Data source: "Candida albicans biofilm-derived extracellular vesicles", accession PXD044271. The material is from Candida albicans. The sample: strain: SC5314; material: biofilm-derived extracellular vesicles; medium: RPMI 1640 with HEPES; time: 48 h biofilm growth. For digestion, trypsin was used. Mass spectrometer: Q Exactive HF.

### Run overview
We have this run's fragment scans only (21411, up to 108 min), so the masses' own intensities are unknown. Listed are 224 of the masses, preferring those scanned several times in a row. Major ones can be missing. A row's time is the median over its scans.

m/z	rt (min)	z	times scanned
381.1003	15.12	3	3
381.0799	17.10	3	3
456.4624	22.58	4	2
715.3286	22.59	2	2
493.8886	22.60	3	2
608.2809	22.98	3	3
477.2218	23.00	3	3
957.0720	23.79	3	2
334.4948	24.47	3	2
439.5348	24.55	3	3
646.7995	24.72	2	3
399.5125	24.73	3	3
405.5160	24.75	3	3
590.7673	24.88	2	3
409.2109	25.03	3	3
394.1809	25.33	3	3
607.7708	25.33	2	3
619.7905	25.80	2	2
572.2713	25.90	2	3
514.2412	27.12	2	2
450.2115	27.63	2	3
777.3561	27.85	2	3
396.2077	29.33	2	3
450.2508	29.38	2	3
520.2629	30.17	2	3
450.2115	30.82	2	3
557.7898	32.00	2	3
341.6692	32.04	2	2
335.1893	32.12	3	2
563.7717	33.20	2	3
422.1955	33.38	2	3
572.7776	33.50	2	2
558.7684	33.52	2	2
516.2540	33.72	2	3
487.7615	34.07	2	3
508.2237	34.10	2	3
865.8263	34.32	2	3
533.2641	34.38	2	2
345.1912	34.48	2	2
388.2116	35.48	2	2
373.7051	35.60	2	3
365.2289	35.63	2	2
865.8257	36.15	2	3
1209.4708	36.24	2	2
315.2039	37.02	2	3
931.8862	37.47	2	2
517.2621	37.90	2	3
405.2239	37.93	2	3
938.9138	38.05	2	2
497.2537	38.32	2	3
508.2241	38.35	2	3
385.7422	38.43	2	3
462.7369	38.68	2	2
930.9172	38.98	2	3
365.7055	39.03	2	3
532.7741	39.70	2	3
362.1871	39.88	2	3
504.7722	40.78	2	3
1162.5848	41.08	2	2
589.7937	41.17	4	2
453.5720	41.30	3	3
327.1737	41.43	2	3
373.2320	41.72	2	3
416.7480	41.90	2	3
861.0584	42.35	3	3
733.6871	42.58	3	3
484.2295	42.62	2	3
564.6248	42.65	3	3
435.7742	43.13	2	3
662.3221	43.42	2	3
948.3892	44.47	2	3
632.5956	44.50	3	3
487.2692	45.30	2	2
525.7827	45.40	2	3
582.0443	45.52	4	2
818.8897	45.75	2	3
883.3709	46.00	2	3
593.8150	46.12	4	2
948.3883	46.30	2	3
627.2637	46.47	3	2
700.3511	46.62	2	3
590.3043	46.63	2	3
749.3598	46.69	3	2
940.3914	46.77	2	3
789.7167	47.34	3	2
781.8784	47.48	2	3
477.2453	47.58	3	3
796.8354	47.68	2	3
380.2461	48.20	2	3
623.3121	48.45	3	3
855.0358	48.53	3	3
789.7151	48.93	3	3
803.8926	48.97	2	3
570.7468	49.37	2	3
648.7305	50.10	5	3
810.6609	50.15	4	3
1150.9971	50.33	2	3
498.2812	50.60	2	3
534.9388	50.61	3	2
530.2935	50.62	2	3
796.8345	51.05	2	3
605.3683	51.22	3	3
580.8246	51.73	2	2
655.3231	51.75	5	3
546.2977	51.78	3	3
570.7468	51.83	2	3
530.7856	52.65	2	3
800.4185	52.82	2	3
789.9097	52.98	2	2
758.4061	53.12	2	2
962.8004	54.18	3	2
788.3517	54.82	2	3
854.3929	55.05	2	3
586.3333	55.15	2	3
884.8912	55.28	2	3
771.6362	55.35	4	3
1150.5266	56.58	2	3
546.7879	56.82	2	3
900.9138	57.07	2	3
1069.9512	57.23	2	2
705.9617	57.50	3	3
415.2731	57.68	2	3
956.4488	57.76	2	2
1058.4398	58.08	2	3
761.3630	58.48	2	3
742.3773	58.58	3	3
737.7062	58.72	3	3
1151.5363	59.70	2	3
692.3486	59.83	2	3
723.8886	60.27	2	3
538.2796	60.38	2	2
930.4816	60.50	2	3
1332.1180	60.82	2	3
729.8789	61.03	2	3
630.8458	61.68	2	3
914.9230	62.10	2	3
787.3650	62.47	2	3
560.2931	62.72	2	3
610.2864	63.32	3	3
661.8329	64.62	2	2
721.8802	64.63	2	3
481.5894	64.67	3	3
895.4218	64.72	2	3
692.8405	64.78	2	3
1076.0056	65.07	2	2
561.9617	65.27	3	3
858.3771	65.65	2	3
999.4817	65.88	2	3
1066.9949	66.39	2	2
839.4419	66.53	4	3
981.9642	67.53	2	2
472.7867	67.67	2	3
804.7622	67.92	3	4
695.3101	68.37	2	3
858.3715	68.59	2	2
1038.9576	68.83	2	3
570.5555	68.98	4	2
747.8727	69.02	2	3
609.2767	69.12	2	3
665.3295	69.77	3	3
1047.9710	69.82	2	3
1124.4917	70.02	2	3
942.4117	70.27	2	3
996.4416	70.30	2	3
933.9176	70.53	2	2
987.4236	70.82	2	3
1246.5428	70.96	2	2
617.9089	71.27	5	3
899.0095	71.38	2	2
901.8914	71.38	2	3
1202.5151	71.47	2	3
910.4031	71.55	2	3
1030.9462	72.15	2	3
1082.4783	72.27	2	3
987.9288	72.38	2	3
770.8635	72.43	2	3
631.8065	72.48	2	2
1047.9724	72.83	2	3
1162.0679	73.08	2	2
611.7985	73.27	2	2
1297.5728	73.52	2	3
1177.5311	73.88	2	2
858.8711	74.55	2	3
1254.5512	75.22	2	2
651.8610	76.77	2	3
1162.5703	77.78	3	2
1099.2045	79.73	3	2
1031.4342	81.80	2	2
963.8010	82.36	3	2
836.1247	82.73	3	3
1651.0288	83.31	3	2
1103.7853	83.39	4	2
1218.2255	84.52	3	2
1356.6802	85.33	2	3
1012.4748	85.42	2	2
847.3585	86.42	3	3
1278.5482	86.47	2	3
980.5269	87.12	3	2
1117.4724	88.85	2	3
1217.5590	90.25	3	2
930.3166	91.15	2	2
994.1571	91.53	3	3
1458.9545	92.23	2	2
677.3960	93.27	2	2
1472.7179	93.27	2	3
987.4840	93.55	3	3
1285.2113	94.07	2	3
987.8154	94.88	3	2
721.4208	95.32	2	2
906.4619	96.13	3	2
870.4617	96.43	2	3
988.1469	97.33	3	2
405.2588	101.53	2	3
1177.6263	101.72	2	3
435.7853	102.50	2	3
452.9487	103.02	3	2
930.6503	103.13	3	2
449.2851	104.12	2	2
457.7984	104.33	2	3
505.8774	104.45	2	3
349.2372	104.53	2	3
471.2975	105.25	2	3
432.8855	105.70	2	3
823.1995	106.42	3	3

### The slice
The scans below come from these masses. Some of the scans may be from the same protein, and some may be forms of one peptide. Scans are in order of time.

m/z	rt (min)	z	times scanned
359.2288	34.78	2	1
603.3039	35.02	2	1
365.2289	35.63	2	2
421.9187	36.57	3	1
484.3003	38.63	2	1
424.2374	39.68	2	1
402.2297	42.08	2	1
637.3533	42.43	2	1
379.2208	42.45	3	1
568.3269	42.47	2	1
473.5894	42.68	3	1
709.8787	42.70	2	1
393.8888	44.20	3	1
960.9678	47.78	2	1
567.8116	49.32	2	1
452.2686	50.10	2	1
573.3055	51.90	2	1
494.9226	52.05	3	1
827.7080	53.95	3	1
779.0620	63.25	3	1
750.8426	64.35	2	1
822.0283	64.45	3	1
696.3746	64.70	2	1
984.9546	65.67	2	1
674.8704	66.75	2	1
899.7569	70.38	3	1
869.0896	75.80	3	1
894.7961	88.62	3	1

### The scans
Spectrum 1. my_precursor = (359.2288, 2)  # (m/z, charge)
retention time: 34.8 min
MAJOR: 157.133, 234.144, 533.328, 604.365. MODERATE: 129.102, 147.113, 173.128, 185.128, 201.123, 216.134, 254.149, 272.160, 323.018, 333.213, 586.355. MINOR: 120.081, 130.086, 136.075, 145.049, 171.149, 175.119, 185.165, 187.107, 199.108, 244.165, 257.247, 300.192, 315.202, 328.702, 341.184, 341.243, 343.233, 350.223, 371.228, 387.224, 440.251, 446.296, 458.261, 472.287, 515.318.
Top hit: LASIVSK
Confidence: 0.99
Ions assigned: y1-H2O 129.10, y1-NH3 130.09, y1 147.11, a2 157.13, internal SI-CO 173.13, b2 185.13, internal VS 187.11, internal SI 201.12, y2-H2O 216.13, y2 234.14, a3 244.17, b3-H2O 254.15, b3 272.16, internal SIV 300.19, y3-H2O 315.20, y3 333.21, parent-H2O^2+ 350.22, internal ASIV 371.23, internal SIVS 387.22, y4 446.30, y5-H2O 515.32, y5 533.33, y6-H2O 586.36, y6 604.37

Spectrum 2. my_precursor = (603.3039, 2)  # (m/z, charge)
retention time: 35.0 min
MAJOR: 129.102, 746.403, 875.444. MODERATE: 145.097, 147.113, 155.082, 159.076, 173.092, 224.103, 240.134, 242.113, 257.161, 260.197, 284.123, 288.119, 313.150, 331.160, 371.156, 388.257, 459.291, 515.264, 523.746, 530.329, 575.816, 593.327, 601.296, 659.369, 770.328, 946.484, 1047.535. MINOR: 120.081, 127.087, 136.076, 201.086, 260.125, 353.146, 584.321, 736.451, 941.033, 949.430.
Top hit: ASTAESEAAQKL
Confidence: 0.99
Ions assigned: internal TA-CO 145.10, internal TA-H2O 155.08, b2 159.08, internal TA 173.09, internal AE 201.09, b3-H2O 242.11, internal QK 257.16, b3 260.13, y2 260.20, internal AES 288.12, b4-H2O 313.15, b4 331.16, y3 388.26, y4 459.29, y10-H2O^2+ 515.26, y5 530.33, y6 659.37, y7 746.40, y8 875.44, y9 946.48, y10 1047.54

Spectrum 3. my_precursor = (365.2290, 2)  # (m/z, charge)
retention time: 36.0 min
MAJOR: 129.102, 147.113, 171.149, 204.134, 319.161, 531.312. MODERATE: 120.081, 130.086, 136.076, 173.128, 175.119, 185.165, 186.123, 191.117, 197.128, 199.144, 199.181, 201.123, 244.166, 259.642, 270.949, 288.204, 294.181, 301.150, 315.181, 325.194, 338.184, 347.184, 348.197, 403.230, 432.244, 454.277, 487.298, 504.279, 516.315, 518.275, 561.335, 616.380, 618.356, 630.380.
Top hit: VVVIDGK
Confidence: 0.99
Ions assigned: y1-H2O 129.10, y1-NH3 130.09, y1 147.11, a2 171.15, y2-H2O 186.12, b2 199.14, y2 204.13, y3-H2O 301.15, y3 319.16, y4 432.24, y5 531.31, y6 630.38

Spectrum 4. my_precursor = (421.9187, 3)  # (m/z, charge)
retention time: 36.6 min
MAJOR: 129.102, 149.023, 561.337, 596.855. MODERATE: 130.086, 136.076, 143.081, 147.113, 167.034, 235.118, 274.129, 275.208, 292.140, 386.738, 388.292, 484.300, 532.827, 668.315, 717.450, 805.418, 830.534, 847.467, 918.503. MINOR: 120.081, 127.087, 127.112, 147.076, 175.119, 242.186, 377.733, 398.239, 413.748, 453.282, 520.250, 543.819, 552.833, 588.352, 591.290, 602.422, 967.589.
Top hit: AAGPHIDTLIKK
Confidence: 0.99
Ions assigned: y1-H2O 129.10, y1-NH3 130.09, b2 143.08, y1 147.11, internal PH 235.12, internal IK 242.19, y2 275.21, internal GPH 292.14, y3 388.29, y11^3+ 398.24, y8^2+ 484.30, y9^2+ 532.83, y10^2+ 561.34, y11^2+ 596.86, y5 602.42, y6 717.45, y7 830.53, y8 967.59

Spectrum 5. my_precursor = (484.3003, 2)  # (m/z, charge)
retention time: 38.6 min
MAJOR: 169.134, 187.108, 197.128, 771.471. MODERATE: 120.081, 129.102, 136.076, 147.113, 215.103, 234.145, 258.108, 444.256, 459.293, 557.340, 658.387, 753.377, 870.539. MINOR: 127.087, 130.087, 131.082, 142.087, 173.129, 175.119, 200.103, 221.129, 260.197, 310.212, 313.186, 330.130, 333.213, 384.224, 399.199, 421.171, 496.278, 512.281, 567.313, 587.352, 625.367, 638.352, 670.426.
Top hit: PVIAQAQIK
Confidence: 0.99
Ions assigned: y1-H2O 129.10, y1-NH3 130.09, y1 147.11, a2 169.13, b2 197.13, internal AQ 200.10, y2 260.20, b3 310.21, internal IAQ 313.19, internal IAQA 384.22, internal AQAQ 399.20, y4 459.29, y5 587.35, y6 658.39, y7 771.47, y8 870.54

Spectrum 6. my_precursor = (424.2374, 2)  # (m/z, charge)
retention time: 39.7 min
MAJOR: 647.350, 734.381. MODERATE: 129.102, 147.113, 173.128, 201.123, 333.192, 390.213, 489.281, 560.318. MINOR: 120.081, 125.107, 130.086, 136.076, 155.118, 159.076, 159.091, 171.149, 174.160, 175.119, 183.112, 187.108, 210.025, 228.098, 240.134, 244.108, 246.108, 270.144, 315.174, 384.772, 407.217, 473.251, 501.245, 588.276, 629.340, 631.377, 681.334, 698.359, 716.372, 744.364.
Top hit: LSSAVGWK
Confidence: 0.99
Ions assigned: y1-H2O 129.10, y1-NH3 130.09, y1 147.11, internal SA 159.08, immonium W 159.09, a2 173.13, b2-H2O 183.11, b2 201.12, internal SSA-H2O 228.10, internal GW 244.11, internal SSA 246.11, b3-H2O 270.14, y6-H2O^2+ 315.17, y2 333.19, y3 390.21, y4 489.28, y5 560.32, y6-H2O 629.34, y6 647.35, y7-H2O 716.37, y7 734.38

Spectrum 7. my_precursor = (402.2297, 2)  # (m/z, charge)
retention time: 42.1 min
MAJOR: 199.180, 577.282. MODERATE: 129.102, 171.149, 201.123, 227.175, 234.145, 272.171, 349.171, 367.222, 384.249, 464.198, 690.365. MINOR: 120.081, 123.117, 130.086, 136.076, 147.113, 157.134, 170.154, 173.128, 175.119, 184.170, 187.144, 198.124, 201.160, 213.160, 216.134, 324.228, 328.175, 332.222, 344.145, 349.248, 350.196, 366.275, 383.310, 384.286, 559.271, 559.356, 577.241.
Top hit: LILDDSK
Confidence: 0.98
Ions assigned: y1-H2O 129.10, y1-NH3 130.09, y1 147.11, a2 199.18, y2-H2O 216.13, b2 227.18, y2 234.15, internal LDD 344.15, y3 349.17, y4 464.20, y5-H2O 559.27, y5 577.28, y6 690.37

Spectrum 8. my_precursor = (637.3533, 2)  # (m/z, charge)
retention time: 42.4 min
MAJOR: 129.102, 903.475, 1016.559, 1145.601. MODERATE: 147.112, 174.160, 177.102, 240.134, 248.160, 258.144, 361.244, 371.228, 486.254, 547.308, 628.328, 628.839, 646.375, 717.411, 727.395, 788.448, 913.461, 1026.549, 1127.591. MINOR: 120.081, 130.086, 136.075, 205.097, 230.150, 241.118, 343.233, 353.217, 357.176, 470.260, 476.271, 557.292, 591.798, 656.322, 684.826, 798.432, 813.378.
Top hit: KEIDAAVADITK
Confidence: 0.99
Ions assigned: y1-H2O 129.10, y1-NH3 130.09, y1 147.11, a2 230.15, b2-H2O 240.13, b2-NH3 241.12, y2 248.16, b2 258.14, a3 343.23, b3-H2O 353.22, internal DAAV 357.18, y3 361.24, b3 371.23, y4 476.27, b4 486.25, y5 547.31, b5 557.29, b6 628.33, parent-NH3^2+ 628.84, y6 646.38, y7 717.41, b7 727.40, y8 788.45, b8 798.43, y9 903.48, b9 913.46, y10 1016.56, b10 1026.55, b11 1127.59, y11 1145.60

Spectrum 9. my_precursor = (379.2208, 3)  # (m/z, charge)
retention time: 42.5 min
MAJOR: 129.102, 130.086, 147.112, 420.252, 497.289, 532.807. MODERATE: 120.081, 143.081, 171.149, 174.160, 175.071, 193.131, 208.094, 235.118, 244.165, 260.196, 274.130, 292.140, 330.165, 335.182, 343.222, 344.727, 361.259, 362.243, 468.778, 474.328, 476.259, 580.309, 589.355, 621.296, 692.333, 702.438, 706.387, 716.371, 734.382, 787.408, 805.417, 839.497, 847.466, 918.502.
Compared with scan 4, the neutral mass is about 128.09 Da lighter. Shared peaks include scan 4's b2 and y1. Shifted by that mass: scan 4's y3 to 260.20 (y2 here), y5 to 474.33 (y4 here), y6 to 589.36 (y5 here), y7 to 702.44 (y6 here), y8 to 839.50 (y7 here).
Top hit: AAGPHIDTLIK
Confidence: 0.99
Ions assigned: y1-H2O 129.10, y1-NH3 130.09, b2 143.08, y1 147.11, internal PH 235.12, y2 260.20, internal GPH 292.14, internal IDT 330.17, y7^2+ 420.25, y8^2+ 468.78, y4 474.33, y9^2+ 497.29, y10^2+ 532.81, y5 589.36, y6 702.44, y7 839.50

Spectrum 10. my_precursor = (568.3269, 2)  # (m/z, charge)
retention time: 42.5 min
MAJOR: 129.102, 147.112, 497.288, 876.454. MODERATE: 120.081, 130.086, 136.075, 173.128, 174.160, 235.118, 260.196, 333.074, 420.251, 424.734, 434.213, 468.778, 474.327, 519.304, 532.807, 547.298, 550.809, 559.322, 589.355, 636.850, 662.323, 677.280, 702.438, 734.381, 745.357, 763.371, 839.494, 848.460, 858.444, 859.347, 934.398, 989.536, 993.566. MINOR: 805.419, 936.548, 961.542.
The same neutral mass as scan 9, at another charge and at about the same time. Shared peaks include that scan's y4, y5, y6, y7, y7^2+, y8^2+, y9^2+ and y10^2+.
Top hit: AAGPHIDTLIK
Confidence: 0.99
Ions assigned: y1-H2O 129.10, y1-NH3 130.09, y1 147.11, internal PH 235.12, y2 260.20, y7^2+ 420.25, b5 434.21, y8^2+ 468.78, y4 474.33, y9^2+ 497.29, a6 519.30, y10^2+ 532.81, b6 547.30, parent-H2O^2+ 559.32, y5 589.36, b7 662.32, y6 702.44, b8-H2O 745.36, b8 763.37, y7 839.49, a9 848.46, b9-H2O 858.44, b9 876.45, y8 936.55, a10 961.54, b10 989.54, y9 993.57

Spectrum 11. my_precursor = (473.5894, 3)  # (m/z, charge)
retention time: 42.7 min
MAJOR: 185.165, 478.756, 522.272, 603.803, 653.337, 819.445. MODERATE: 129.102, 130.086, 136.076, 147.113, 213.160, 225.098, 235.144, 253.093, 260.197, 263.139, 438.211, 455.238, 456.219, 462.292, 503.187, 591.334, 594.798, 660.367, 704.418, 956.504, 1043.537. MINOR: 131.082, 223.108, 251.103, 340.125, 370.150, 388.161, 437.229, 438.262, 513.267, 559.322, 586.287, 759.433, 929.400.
Top hit: IVYSHDIETTLK
Confidence: 0.99
Ions assigned: y1-H2O 129.10, y1-NH3 130.09, immonium Y 136.08, y1 147.11, a2 185.17, b2 213.16, internal YS-CO 223.11, internal SH 225.10, internal VY-CO 235.14, internal YS 251.10, internal HD 253.09, y2 260.20, internal VY 263.14, internal SHD 340.13, internal YSH-H2O 370.15, internal YSH 388.16, y4 462.29, y8^2+ 478.76, internal YSHD 503.19, y9-H2O^2+ 513.27, y9^2+ 522.27, y5 591.33, y10-H2O^2+ 594.80, y10^2+ 603.80, y11^2+ 653.34, y6 704.42, y7 819.45, y8 956.50, y9 1043.54

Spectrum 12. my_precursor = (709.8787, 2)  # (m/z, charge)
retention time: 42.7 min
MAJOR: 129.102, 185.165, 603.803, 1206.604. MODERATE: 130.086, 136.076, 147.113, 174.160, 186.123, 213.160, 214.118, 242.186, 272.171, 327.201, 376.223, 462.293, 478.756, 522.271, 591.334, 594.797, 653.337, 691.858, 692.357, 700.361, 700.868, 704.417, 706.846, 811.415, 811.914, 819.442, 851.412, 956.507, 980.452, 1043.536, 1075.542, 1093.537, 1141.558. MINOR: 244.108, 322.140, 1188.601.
The same neutral mass as scan 11, at another charge and at about the same time. Shared peaks include scan 11's y6, y7, y8, y8^2+, y9, y9^2+, y10^2+ and y11^2+.
Top hit: IVYSHDIETTLK
Confidence: 0.99
Ions assigned: y1-H2O 129.10, y1-NH3 130.09, immonium Y 136.08, y1 147.11, a2 185.17, b2 213.16, y2-H2O 242.19, b3 376.22, y4 462.29, y8^2+ 478.76, y9^2+ 522.27, y5 591.33, y10-H2O^2+ 594.80, y10^2+ 603.80, y11^2+ 653.34, parent-H2O^2+ 700.87, y6 704.42, y7 819.44, y8 956.51, y9 1043.54, b10-H2O 1141.56, y10 1206.60

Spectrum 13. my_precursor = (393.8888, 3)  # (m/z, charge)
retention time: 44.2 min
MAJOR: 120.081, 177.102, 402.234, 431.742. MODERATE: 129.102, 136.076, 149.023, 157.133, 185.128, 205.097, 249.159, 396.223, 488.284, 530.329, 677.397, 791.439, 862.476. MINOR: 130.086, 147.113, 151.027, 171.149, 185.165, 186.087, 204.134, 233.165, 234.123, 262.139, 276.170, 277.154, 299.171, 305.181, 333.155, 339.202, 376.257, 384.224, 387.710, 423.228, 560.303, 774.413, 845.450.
Top hit: GFLANFKPTGK
Confidence: 0.99
Ions assigned: immonium F 120.08, y1-H2O 129.10, y1-NH3 130.09, y1 147.11, internal LA-CO 157.13, a2 177.10, internal LA 185.13, internal AN 186.09, y2 204.13, b2 205.10, internal FK 276.17, internal LAN 299.17, y3 305.18, internal ANF 333.16, y6^2+ 339.20, y4-H2O 384.22, y7-NH3^2+ 387.71, y7^2+ 396.22, y4 402.23, y8-NH3^2+ 423.23, y8^2+ 431.74, y9^2+ 488.28, y5 530.33, y6 677.40, y7-NH3 774.41, y7 791.44, y8-NH3 845.45, y8 862.48

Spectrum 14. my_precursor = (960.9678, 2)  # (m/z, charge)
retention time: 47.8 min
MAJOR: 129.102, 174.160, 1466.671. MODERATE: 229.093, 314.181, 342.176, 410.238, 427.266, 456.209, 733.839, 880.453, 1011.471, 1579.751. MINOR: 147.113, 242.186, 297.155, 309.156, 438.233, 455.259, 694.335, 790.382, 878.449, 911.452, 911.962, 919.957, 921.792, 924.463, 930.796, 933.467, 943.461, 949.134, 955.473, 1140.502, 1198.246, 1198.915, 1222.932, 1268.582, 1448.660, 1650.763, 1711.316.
Top hit: GGNIIPTQEPGYTTTESR
Confidence: 0.90
Ions assigned: b3 229.09, a4 314.18, b4 342.18, a5 427.27, b5-NH3 438.23, b5 455.26, internal PTQE 456.21, y6 694.34, y13^2+ 733.84, y14^2+ 790.38, y9 1011.47, y11 1268.58, y13-H2O 1448.66, y13 1466.67, y14 1579.75

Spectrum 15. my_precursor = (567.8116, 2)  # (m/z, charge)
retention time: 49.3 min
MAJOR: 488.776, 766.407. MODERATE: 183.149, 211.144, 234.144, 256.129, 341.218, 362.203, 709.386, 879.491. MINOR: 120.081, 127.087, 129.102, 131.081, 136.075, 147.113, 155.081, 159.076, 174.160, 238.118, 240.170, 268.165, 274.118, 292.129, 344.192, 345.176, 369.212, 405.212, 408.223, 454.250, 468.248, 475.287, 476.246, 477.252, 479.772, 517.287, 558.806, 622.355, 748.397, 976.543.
Top hit: TGPIGSFIQSK
Confidence: 0.99
Ions assigned: immonium F 120.08, internal GP-CO 127.09, y1-H2O 129.10, a2 131.08, y1 147.11, internal GP 155.08, b2 159.08, internal PI-CO 183.15, internal PI 211.14, y2 234.14, b3-H2O 238.12, b3 256.13, internal GPI 268.17, internal GSF-H2O 274.12, internal GSF 292.13, a4 341.22, y3-H2O 344.19, y3-NH3 345.18, y3 362.20, b4 369.21, internal IGSF 405.21, b5-H2O 408.22, y4 475.29, internal SFIQ 476.25, y9-H2O^2+ 479.77, y9^2+ 488.78, y10^2+ 517.29, parent-H2O^2+ 558.81, y5 622.36, y6 709.39, y7-H2O 748.40, y7 766.41, y8 879.49, y9 976.54

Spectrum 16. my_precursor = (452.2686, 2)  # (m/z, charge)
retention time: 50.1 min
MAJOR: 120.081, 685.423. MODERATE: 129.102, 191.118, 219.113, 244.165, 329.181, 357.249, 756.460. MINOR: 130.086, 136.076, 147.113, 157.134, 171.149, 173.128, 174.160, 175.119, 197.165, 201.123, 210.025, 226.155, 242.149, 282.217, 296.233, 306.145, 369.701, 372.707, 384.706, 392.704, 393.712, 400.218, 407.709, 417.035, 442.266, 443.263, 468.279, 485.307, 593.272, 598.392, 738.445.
Top hit: FASIQLPK
Confidence: 0.99
Ions assigned: immonium F 120.08, y1-H2O 129.10, y1-NH3 130.09, y1 147.11, internal SI-CO 173.13, a2 191.12, internal SI 201.12, b2 219.11, y2-H2O 226.16, internal IQ 242.15, y2 244.17, b3 306.15, internal SIQ 329.18, y3 357.25, internal ASIQ 400.22, internal SIQL 442.27, parent-H2O^2+ 443.26, y4-NH3 468.28, y4 485.31, y5 598.39, y6 685.42, y7-H2O 738.45, y7 756.46

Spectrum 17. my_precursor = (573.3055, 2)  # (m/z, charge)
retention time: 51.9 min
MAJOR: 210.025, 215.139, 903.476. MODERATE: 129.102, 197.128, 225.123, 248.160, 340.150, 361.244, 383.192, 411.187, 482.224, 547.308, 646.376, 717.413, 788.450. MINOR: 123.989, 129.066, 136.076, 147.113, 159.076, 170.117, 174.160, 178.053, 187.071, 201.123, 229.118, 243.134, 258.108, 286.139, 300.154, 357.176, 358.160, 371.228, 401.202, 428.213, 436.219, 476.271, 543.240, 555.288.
Against scan 8, the neutral mass is about 128.10 Da lighter. The peaks in common include scan 8's y2, y3, y4, y5, y6, y7, y8 and y9. Shifted by that mass: that scan's b3 to 243.13 (b2 here), b4 to 358.16 (b3 here).
Top hit: EIDAAVADITK
Confidence: 0.99
Ions assigned: y1-H2O 129.10, y1 147.11, internal DA-CO 159.08, internal DA 187.07, internal ID-CO 201.12, a2 215.14, b2-H2O 225.12, internal ID 229.12, b2 243.13, y2 248.16, internal DAA 258.11, internal VAD 286.14, internal IDA 300.15, b3-H2O 340.15, internal DAAV 357.18, b3 358.16, y3 361.24, internal ADIT 401.20, b4-H2O 411.19, y4 476.27, b5-H2O 482.22, y5 547.31, y6 646.38, y7 717.41, y8 788.45, y9 903.48

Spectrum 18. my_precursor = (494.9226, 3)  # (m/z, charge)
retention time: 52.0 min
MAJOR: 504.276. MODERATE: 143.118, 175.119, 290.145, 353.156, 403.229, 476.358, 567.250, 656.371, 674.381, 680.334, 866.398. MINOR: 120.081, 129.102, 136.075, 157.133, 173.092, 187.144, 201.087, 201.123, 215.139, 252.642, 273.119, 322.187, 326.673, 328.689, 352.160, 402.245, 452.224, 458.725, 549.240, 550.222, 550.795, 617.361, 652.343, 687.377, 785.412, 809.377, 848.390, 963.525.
Top hit: NTHVDLEGLTLDR
Confidence: 0.99
Ions assigned: y1 175.12, internal LT-CO 187.14, internal LT 215.14, y4^2+ 252.64, y2-NH3 273.12, y2 290.15, y6-H2O^2+ 328.69, internal HVD 352.16, b3 353.16, y3 403.23, b4 452.22, y4 504.28, b5-H2O 549.24, b5-NH3 550.22, b5 567.25, y5 617.36, a6 652.34, y6-H2O 656.37, y6 674.38, b6 680.33, y7-H2O 785.41, b7 809.38, b8-H2O 848.39, b8 866.40

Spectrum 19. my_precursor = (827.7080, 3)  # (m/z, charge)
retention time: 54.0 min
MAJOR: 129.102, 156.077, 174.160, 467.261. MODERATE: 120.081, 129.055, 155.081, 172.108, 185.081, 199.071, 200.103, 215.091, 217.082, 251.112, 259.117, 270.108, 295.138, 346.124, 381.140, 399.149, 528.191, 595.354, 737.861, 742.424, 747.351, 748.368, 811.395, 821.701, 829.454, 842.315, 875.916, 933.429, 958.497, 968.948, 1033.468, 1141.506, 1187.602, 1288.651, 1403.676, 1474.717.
Top hit: QASEEADEFADTTQESFKPTLH
Confidence: 0.99
Ions assigned: immonium F 120.08, y1 156.08, a2 172.11, internal SE-H2O 199.07, b2 200.10, internal SE 217.08, b3-NH3 270.11, internal SEE 346.12, b4-NH3 399.15, y4 467.26, b5-NH3 528.19, y5 595.35, y13^2+ 737.86, y6 742.42, y14^2+ 811.40, parent-H2O^3+ 821.70, y7 829.45, b8-H2O 842.32, y15^2+ 875.92, y16^2+ 933.43, y8 958.50, y17^2+ 968.95, y18^2+ 1033.47, y20^2+ 1141.51, y10 1187.60, y11 1288.65, y12 1403.68, y13 1474.72

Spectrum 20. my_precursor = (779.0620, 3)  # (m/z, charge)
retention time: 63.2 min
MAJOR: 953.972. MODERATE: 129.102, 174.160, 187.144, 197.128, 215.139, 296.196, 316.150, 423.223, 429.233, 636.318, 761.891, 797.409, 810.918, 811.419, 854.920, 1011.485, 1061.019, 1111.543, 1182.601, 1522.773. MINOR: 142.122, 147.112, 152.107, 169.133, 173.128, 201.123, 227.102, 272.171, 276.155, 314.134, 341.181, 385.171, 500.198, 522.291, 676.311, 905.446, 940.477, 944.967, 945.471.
Top hit: LTVDPTDAPDKPETFSVVFEK
Confidence: 0.99
Ions assigned: y1-H2O 129.10, y1 147.11, internal TV-CO 173.13, a2 187.14, b2-H2O 197.13, internal TV 201.12, b2 215.14, internal PE 227.10, y2 276.16, b3-H2O 296.20, internal DPT 314.13, internal TVD 316.15, internal PDK 341.18, internal PTDA 385.17, y3 423.22, b4 429.23, y4 522.29, y13^2+ 761.89, y14^2+ 797.41, y15^2+ 854.92, y16^2+ 905.45, y17-H2O^2+ 944.97, y17-H2O^2+ M+1 945.47, y17^2+ 953.97, y18^2+ 1011.49, y19^2+ 1061.02, y20^2+ 1111.54, y10 1182.60, y13 1522.77

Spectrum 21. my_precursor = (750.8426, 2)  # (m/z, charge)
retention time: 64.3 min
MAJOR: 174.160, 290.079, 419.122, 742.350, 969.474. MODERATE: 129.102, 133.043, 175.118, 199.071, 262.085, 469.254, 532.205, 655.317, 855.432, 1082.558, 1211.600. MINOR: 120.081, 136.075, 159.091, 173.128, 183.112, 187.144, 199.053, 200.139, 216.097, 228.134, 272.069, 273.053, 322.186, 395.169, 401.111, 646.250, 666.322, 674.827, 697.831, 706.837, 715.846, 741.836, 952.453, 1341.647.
Top hit: C[+57.0215]EELNISGEFFR
Confidence: 0.99
Ions assigned: immonium F 120.08, a1 133.04, y1 175.12, internal LN-CO 200.14, internal LN 228.13, a2 262.09, b2-H2O 272.07, b2 290.08, y2 322.19, b3-H2O 401.11, b3 419.12, y3 469.25, b4 532.21, b5 646.25, y5 655.32, parent-H2O^2+ 741.84, y6 742.35, y7 855.43, y8-NH3 952.45, y8 969.47, y9 1082.56, y10 1211.60

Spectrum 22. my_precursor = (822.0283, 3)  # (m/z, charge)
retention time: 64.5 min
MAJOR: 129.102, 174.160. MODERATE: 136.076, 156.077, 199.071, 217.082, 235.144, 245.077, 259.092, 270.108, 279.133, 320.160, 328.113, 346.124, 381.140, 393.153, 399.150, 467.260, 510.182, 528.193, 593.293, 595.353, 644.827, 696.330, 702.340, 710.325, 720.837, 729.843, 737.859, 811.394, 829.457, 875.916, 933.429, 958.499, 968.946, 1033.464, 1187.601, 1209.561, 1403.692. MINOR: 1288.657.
Relative to scan 19, this peptide measures about 17.04 Da lighter. The peaks in common include scan 19's y10, y11, y13^2+, y14^2+, y15^2+, y16^2+, y17^2+ and y18^2+.
Top hit: [-17.0265]-QASEEADEFADTTQESFKPTLH
Confidence: 0.99
Ions assigned: y1 156.08, internal SE-H2O 199.07, internal SE 217.08, internal DE 245.08, internal EE 259.09, b3 270.11, internal SEE-H2O 328.11, internal SEE 346.12, b4-H2O 381.14, b4 399.15, y4 467.26, b5-H2O 510.18, b5 528.19, y5 595.35, y11^2+ 644.83, y12^2+ 702.34, y13^2+ 737.86, y14^2+ 811.39, y7 829.46, y15^2+ 875.92, y16^2+ 933.43, y8 958.50, y17^2+ 968.95, y18^2+ 1033.46, y10 1187.60, y11 1288.66

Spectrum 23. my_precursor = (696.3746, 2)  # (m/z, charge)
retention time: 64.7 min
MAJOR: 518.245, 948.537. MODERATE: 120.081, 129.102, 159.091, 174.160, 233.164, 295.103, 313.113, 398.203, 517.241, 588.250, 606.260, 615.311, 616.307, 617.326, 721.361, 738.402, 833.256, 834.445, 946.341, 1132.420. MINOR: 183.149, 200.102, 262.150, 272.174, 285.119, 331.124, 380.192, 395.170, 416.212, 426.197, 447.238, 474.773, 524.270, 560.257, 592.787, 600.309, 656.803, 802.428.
Top hit: EGGSIPITLTFEK
Confidence: 0.90
Ions assigned: immonium F 120.08, y1-H2O 129.10, b4-H2O 313.11, b4 331.12, b5-H2O 426.20, y8^2+ 474.77, y4 524.27, y6 738.40, y8 948.54

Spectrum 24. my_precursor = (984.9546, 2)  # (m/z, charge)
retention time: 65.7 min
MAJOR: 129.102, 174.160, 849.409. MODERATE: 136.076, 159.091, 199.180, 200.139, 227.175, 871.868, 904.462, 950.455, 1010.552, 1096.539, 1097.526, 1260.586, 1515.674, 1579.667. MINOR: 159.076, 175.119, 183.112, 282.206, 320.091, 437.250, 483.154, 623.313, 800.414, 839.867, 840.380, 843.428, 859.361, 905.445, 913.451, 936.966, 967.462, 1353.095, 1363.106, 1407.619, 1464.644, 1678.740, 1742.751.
Top hit: ILYN[+0.9840]GM[+15.9949]YFTPEGEYVR
Confidence: 0.99
Ions assigned: immonium Y 136.08, y1 175.12, a2 199.18, b2 227.18, internal N[+0.9840]GM[+15.9949] 320.09, y3 437.25, internal YN[+0.9840]GM[+15.9949] 483.15, y5 623.31, y14-CH4SO^2+ 839.87, y7 849.41, y14^2+ 871.87, y8 950.46, y9 1097.53, y10 1260.59, y11 1407.62, y12 1464.64, y13-CH4SO 1515.67, y13 1579.67, y14-CH4SO 1678.74

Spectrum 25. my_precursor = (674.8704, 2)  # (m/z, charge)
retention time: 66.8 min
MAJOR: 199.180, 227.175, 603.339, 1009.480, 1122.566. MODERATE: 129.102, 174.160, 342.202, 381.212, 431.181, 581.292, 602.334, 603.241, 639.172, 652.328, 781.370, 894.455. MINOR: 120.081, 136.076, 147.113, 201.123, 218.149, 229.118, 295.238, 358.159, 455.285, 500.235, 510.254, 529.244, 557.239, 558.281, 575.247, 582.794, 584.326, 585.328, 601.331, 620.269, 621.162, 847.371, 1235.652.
Top hit: LLIDLEAAEYAK
Confidence: 0.99
Ions assigned: y1-H2O 129.10, immonium Y 136.08, y1 147.11, a2 199.18, y2-NH3 201.12, y2 218.15, b2 227.18, internal ID 229.12, internal LID 342.20, internal DLE 358.16, y3 381.21, b4 455.29, y4 510.25, y5 581.29, y6 652.33, y7 781.37, y8 894.46, y9 1009.48, y10 1122.57, y11 1235.65

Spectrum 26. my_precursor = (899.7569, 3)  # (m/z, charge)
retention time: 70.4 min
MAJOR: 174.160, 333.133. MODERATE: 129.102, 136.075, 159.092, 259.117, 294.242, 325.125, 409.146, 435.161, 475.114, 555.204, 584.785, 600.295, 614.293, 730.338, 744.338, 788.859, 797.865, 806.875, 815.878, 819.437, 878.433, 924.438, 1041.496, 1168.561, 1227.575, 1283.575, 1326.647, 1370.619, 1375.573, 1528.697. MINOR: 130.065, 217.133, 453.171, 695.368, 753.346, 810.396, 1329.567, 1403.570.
Top hit: VELIHDGNYWVSDPFNDSFTAAAK isolated at M+1
Confidence: 0.90
Ions assigned: y1-H2O 129.10, immonium Y 136.08, immonium W 159.09, y11^2+ 584.79, b10^2+ 614.29, y7 695.37, y8 810.40, b8 878.43, y9 924.44, b9 1041.50, y11 1168.56, b10 1227.58, y12 1283.58, b11 1326.65, y13 1370.62, b13 1528.70

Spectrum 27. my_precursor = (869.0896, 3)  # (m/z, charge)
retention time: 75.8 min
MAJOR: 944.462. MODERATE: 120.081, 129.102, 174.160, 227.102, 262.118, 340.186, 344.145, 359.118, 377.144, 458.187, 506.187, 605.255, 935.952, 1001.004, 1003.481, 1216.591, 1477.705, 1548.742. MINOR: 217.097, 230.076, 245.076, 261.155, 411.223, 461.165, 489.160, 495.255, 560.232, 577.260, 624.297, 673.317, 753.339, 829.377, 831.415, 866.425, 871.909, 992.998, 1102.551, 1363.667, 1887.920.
Top hit: FNDEVLPELANFNVHLEESFNK
Confidence: 0.99
Ions assigned: immonium F 120.08, y1-H2O 129.10, internal PE 227.10, internal ND 230.08, internal DE 245.08, y2 261.16, b2 262.12, internal LPE 340.19, internal DEV 344.15, internal NDE 359.12, b3 377.14, internal PELA 411.22, internal NDEV 458.19, b4-NH3 489.16, y4 495.26, b4 506.19, a5 577.26, b5 605.26, y5 624.30, y6 753.34, y14^2+ 831.42, y7 866.43, y16-NH3^2+ 935.95, y16^2+ 944.46, y17^2+ 1001.00, y8 1003.48, y9 1102.55, y10 1216.59, y11 1363.67, y12 1477.71, y13 1548.74, y16 1887.92

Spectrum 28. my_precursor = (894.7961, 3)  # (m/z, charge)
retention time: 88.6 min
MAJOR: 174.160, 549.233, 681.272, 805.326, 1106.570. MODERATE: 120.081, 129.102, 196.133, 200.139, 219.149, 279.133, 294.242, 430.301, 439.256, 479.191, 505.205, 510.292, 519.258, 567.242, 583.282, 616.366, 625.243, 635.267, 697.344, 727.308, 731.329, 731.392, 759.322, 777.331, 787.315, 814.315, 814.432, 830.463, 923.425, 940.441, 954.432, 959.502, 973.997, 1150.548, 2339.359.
Top hit: no confident match

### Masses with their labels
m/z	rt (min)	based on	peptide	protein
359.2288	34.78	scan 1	LASIVSK	RPL16A
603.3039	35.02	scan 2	ASTAESEAAQKL	RPL16A
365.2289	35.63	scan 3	VVVIDGK	RPL16A
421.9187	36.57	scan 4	AAGPHIDTLIKK	Reticulon-like protein (A0A1D8PM53)
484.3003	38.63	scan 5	PVIAQAQIK	ARG1
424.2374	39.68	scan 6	LSSAVGWK	RPL16A
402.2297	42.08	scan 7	LILDDSK	ARG1
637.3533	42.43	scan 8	KEIDAAVADITK	Reticulon-like protein (A0A1D8PM53)
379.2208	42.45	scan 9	AAGPHIDTLIK	Reticulon-like protein (A0A1D8PM53)
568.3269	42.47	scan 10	AAGPHIDTLIK	Reticulon-like protein (A0A1D8PM53)
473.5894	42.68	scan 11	IVYSHDIETTLK	Reticulon-like protein (A0A1D8PM53)
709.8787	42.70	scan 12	IVYSHDIETTLK	Reticulon-like protein (A0A1D8PM53)
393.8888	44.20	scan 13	GFLANFKPTGK	Reticulon-like protein (A0A1D8PM53)
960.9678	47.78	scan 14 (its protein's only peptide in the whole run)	GGNIIPTQEPGYTTTESR	GAM1 (rests on one peptide)
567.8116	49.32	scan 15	TGPIGSFIQSK	Reticulon-like protein (A0A1D8PM53)
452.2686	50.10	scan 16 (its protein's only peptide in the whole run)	FASIQLPK	Vacuolar protein sorting-associated protein 68 (A0A1D8PPU3) (rests on one peptide)
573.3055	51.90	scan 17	EIDAAVADITK	Reticulon-like protein (A0A1D8PM53)
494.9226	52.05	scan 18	NTHVDLEGLTLDR	ARG1
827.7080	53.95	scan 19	QASEEADEFADTTQESFKPTLH	Reticulon-like protein (A0A1D8PM53)
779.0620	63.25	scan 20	LTVDPTDAPDKPETFSVVFEK	ARG1
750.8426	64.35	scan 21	C[+57.0215]EELNISGEFFR	RPL16A
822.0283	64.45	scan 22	[-17.0265]-QASEEADEFADTTQESFKPTLH	Reticulon-like protein (A0A1D8PM53)
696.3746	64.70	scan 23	EGGSIPITLTFEK	DUG1
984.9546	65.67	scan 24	ILYN[+0.9840]GM[+15.9949]YFTPEGEYVR	ARG1
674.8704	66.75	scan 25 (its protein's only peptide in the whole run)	LLIDLEAAEYAK	YHB1 (rests on one peptide)
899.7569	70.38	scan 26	VELIHDGNYWVSDPFNDSFTAAAK isolated at M+1	DUG1
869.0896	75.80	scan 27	FNDEVLPELANFNVHLEESFNK	Reticulon-like protein (A0A1D8PM53)
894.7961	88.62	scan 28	not assigned	-

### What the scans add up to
- Scans 1, 2, 3, 6 and 21: 5 peptides of Large ribosomal subunit protein uL13 (RPL16A, Q5AB87). These scans cover residues 7-13, 20-26, 39-50, 142-149 and 184-195 of its 200 residues.
- Scans 4, 8, 9, 10, 11, 12, 13, 15, 17, 19, 22 and 27: 9 peptides of Reticulon-like protein (CAALFM_C404800WA, A0A1D8PM53). These scans cover residues 116-126, 132-165, 205-216, 232-254 and 345-366 of its 366 residues.
- Scans 5, 7, 18, 20 and 24: 5 peptides of Argininosuccinate synthase (ARG1, A0A1D8PRR5). These scans cover residues 95-103, 208-228, 234-240, 291-303 and 320-335 of its 416 residues.
- Scans 23 and 26: 2 peptides of Cys-Gly metallodipeptidase DUG1 (DUG1, Q5AKA5). These scans cover residues 388-411 and 426-438 of its 485 residues.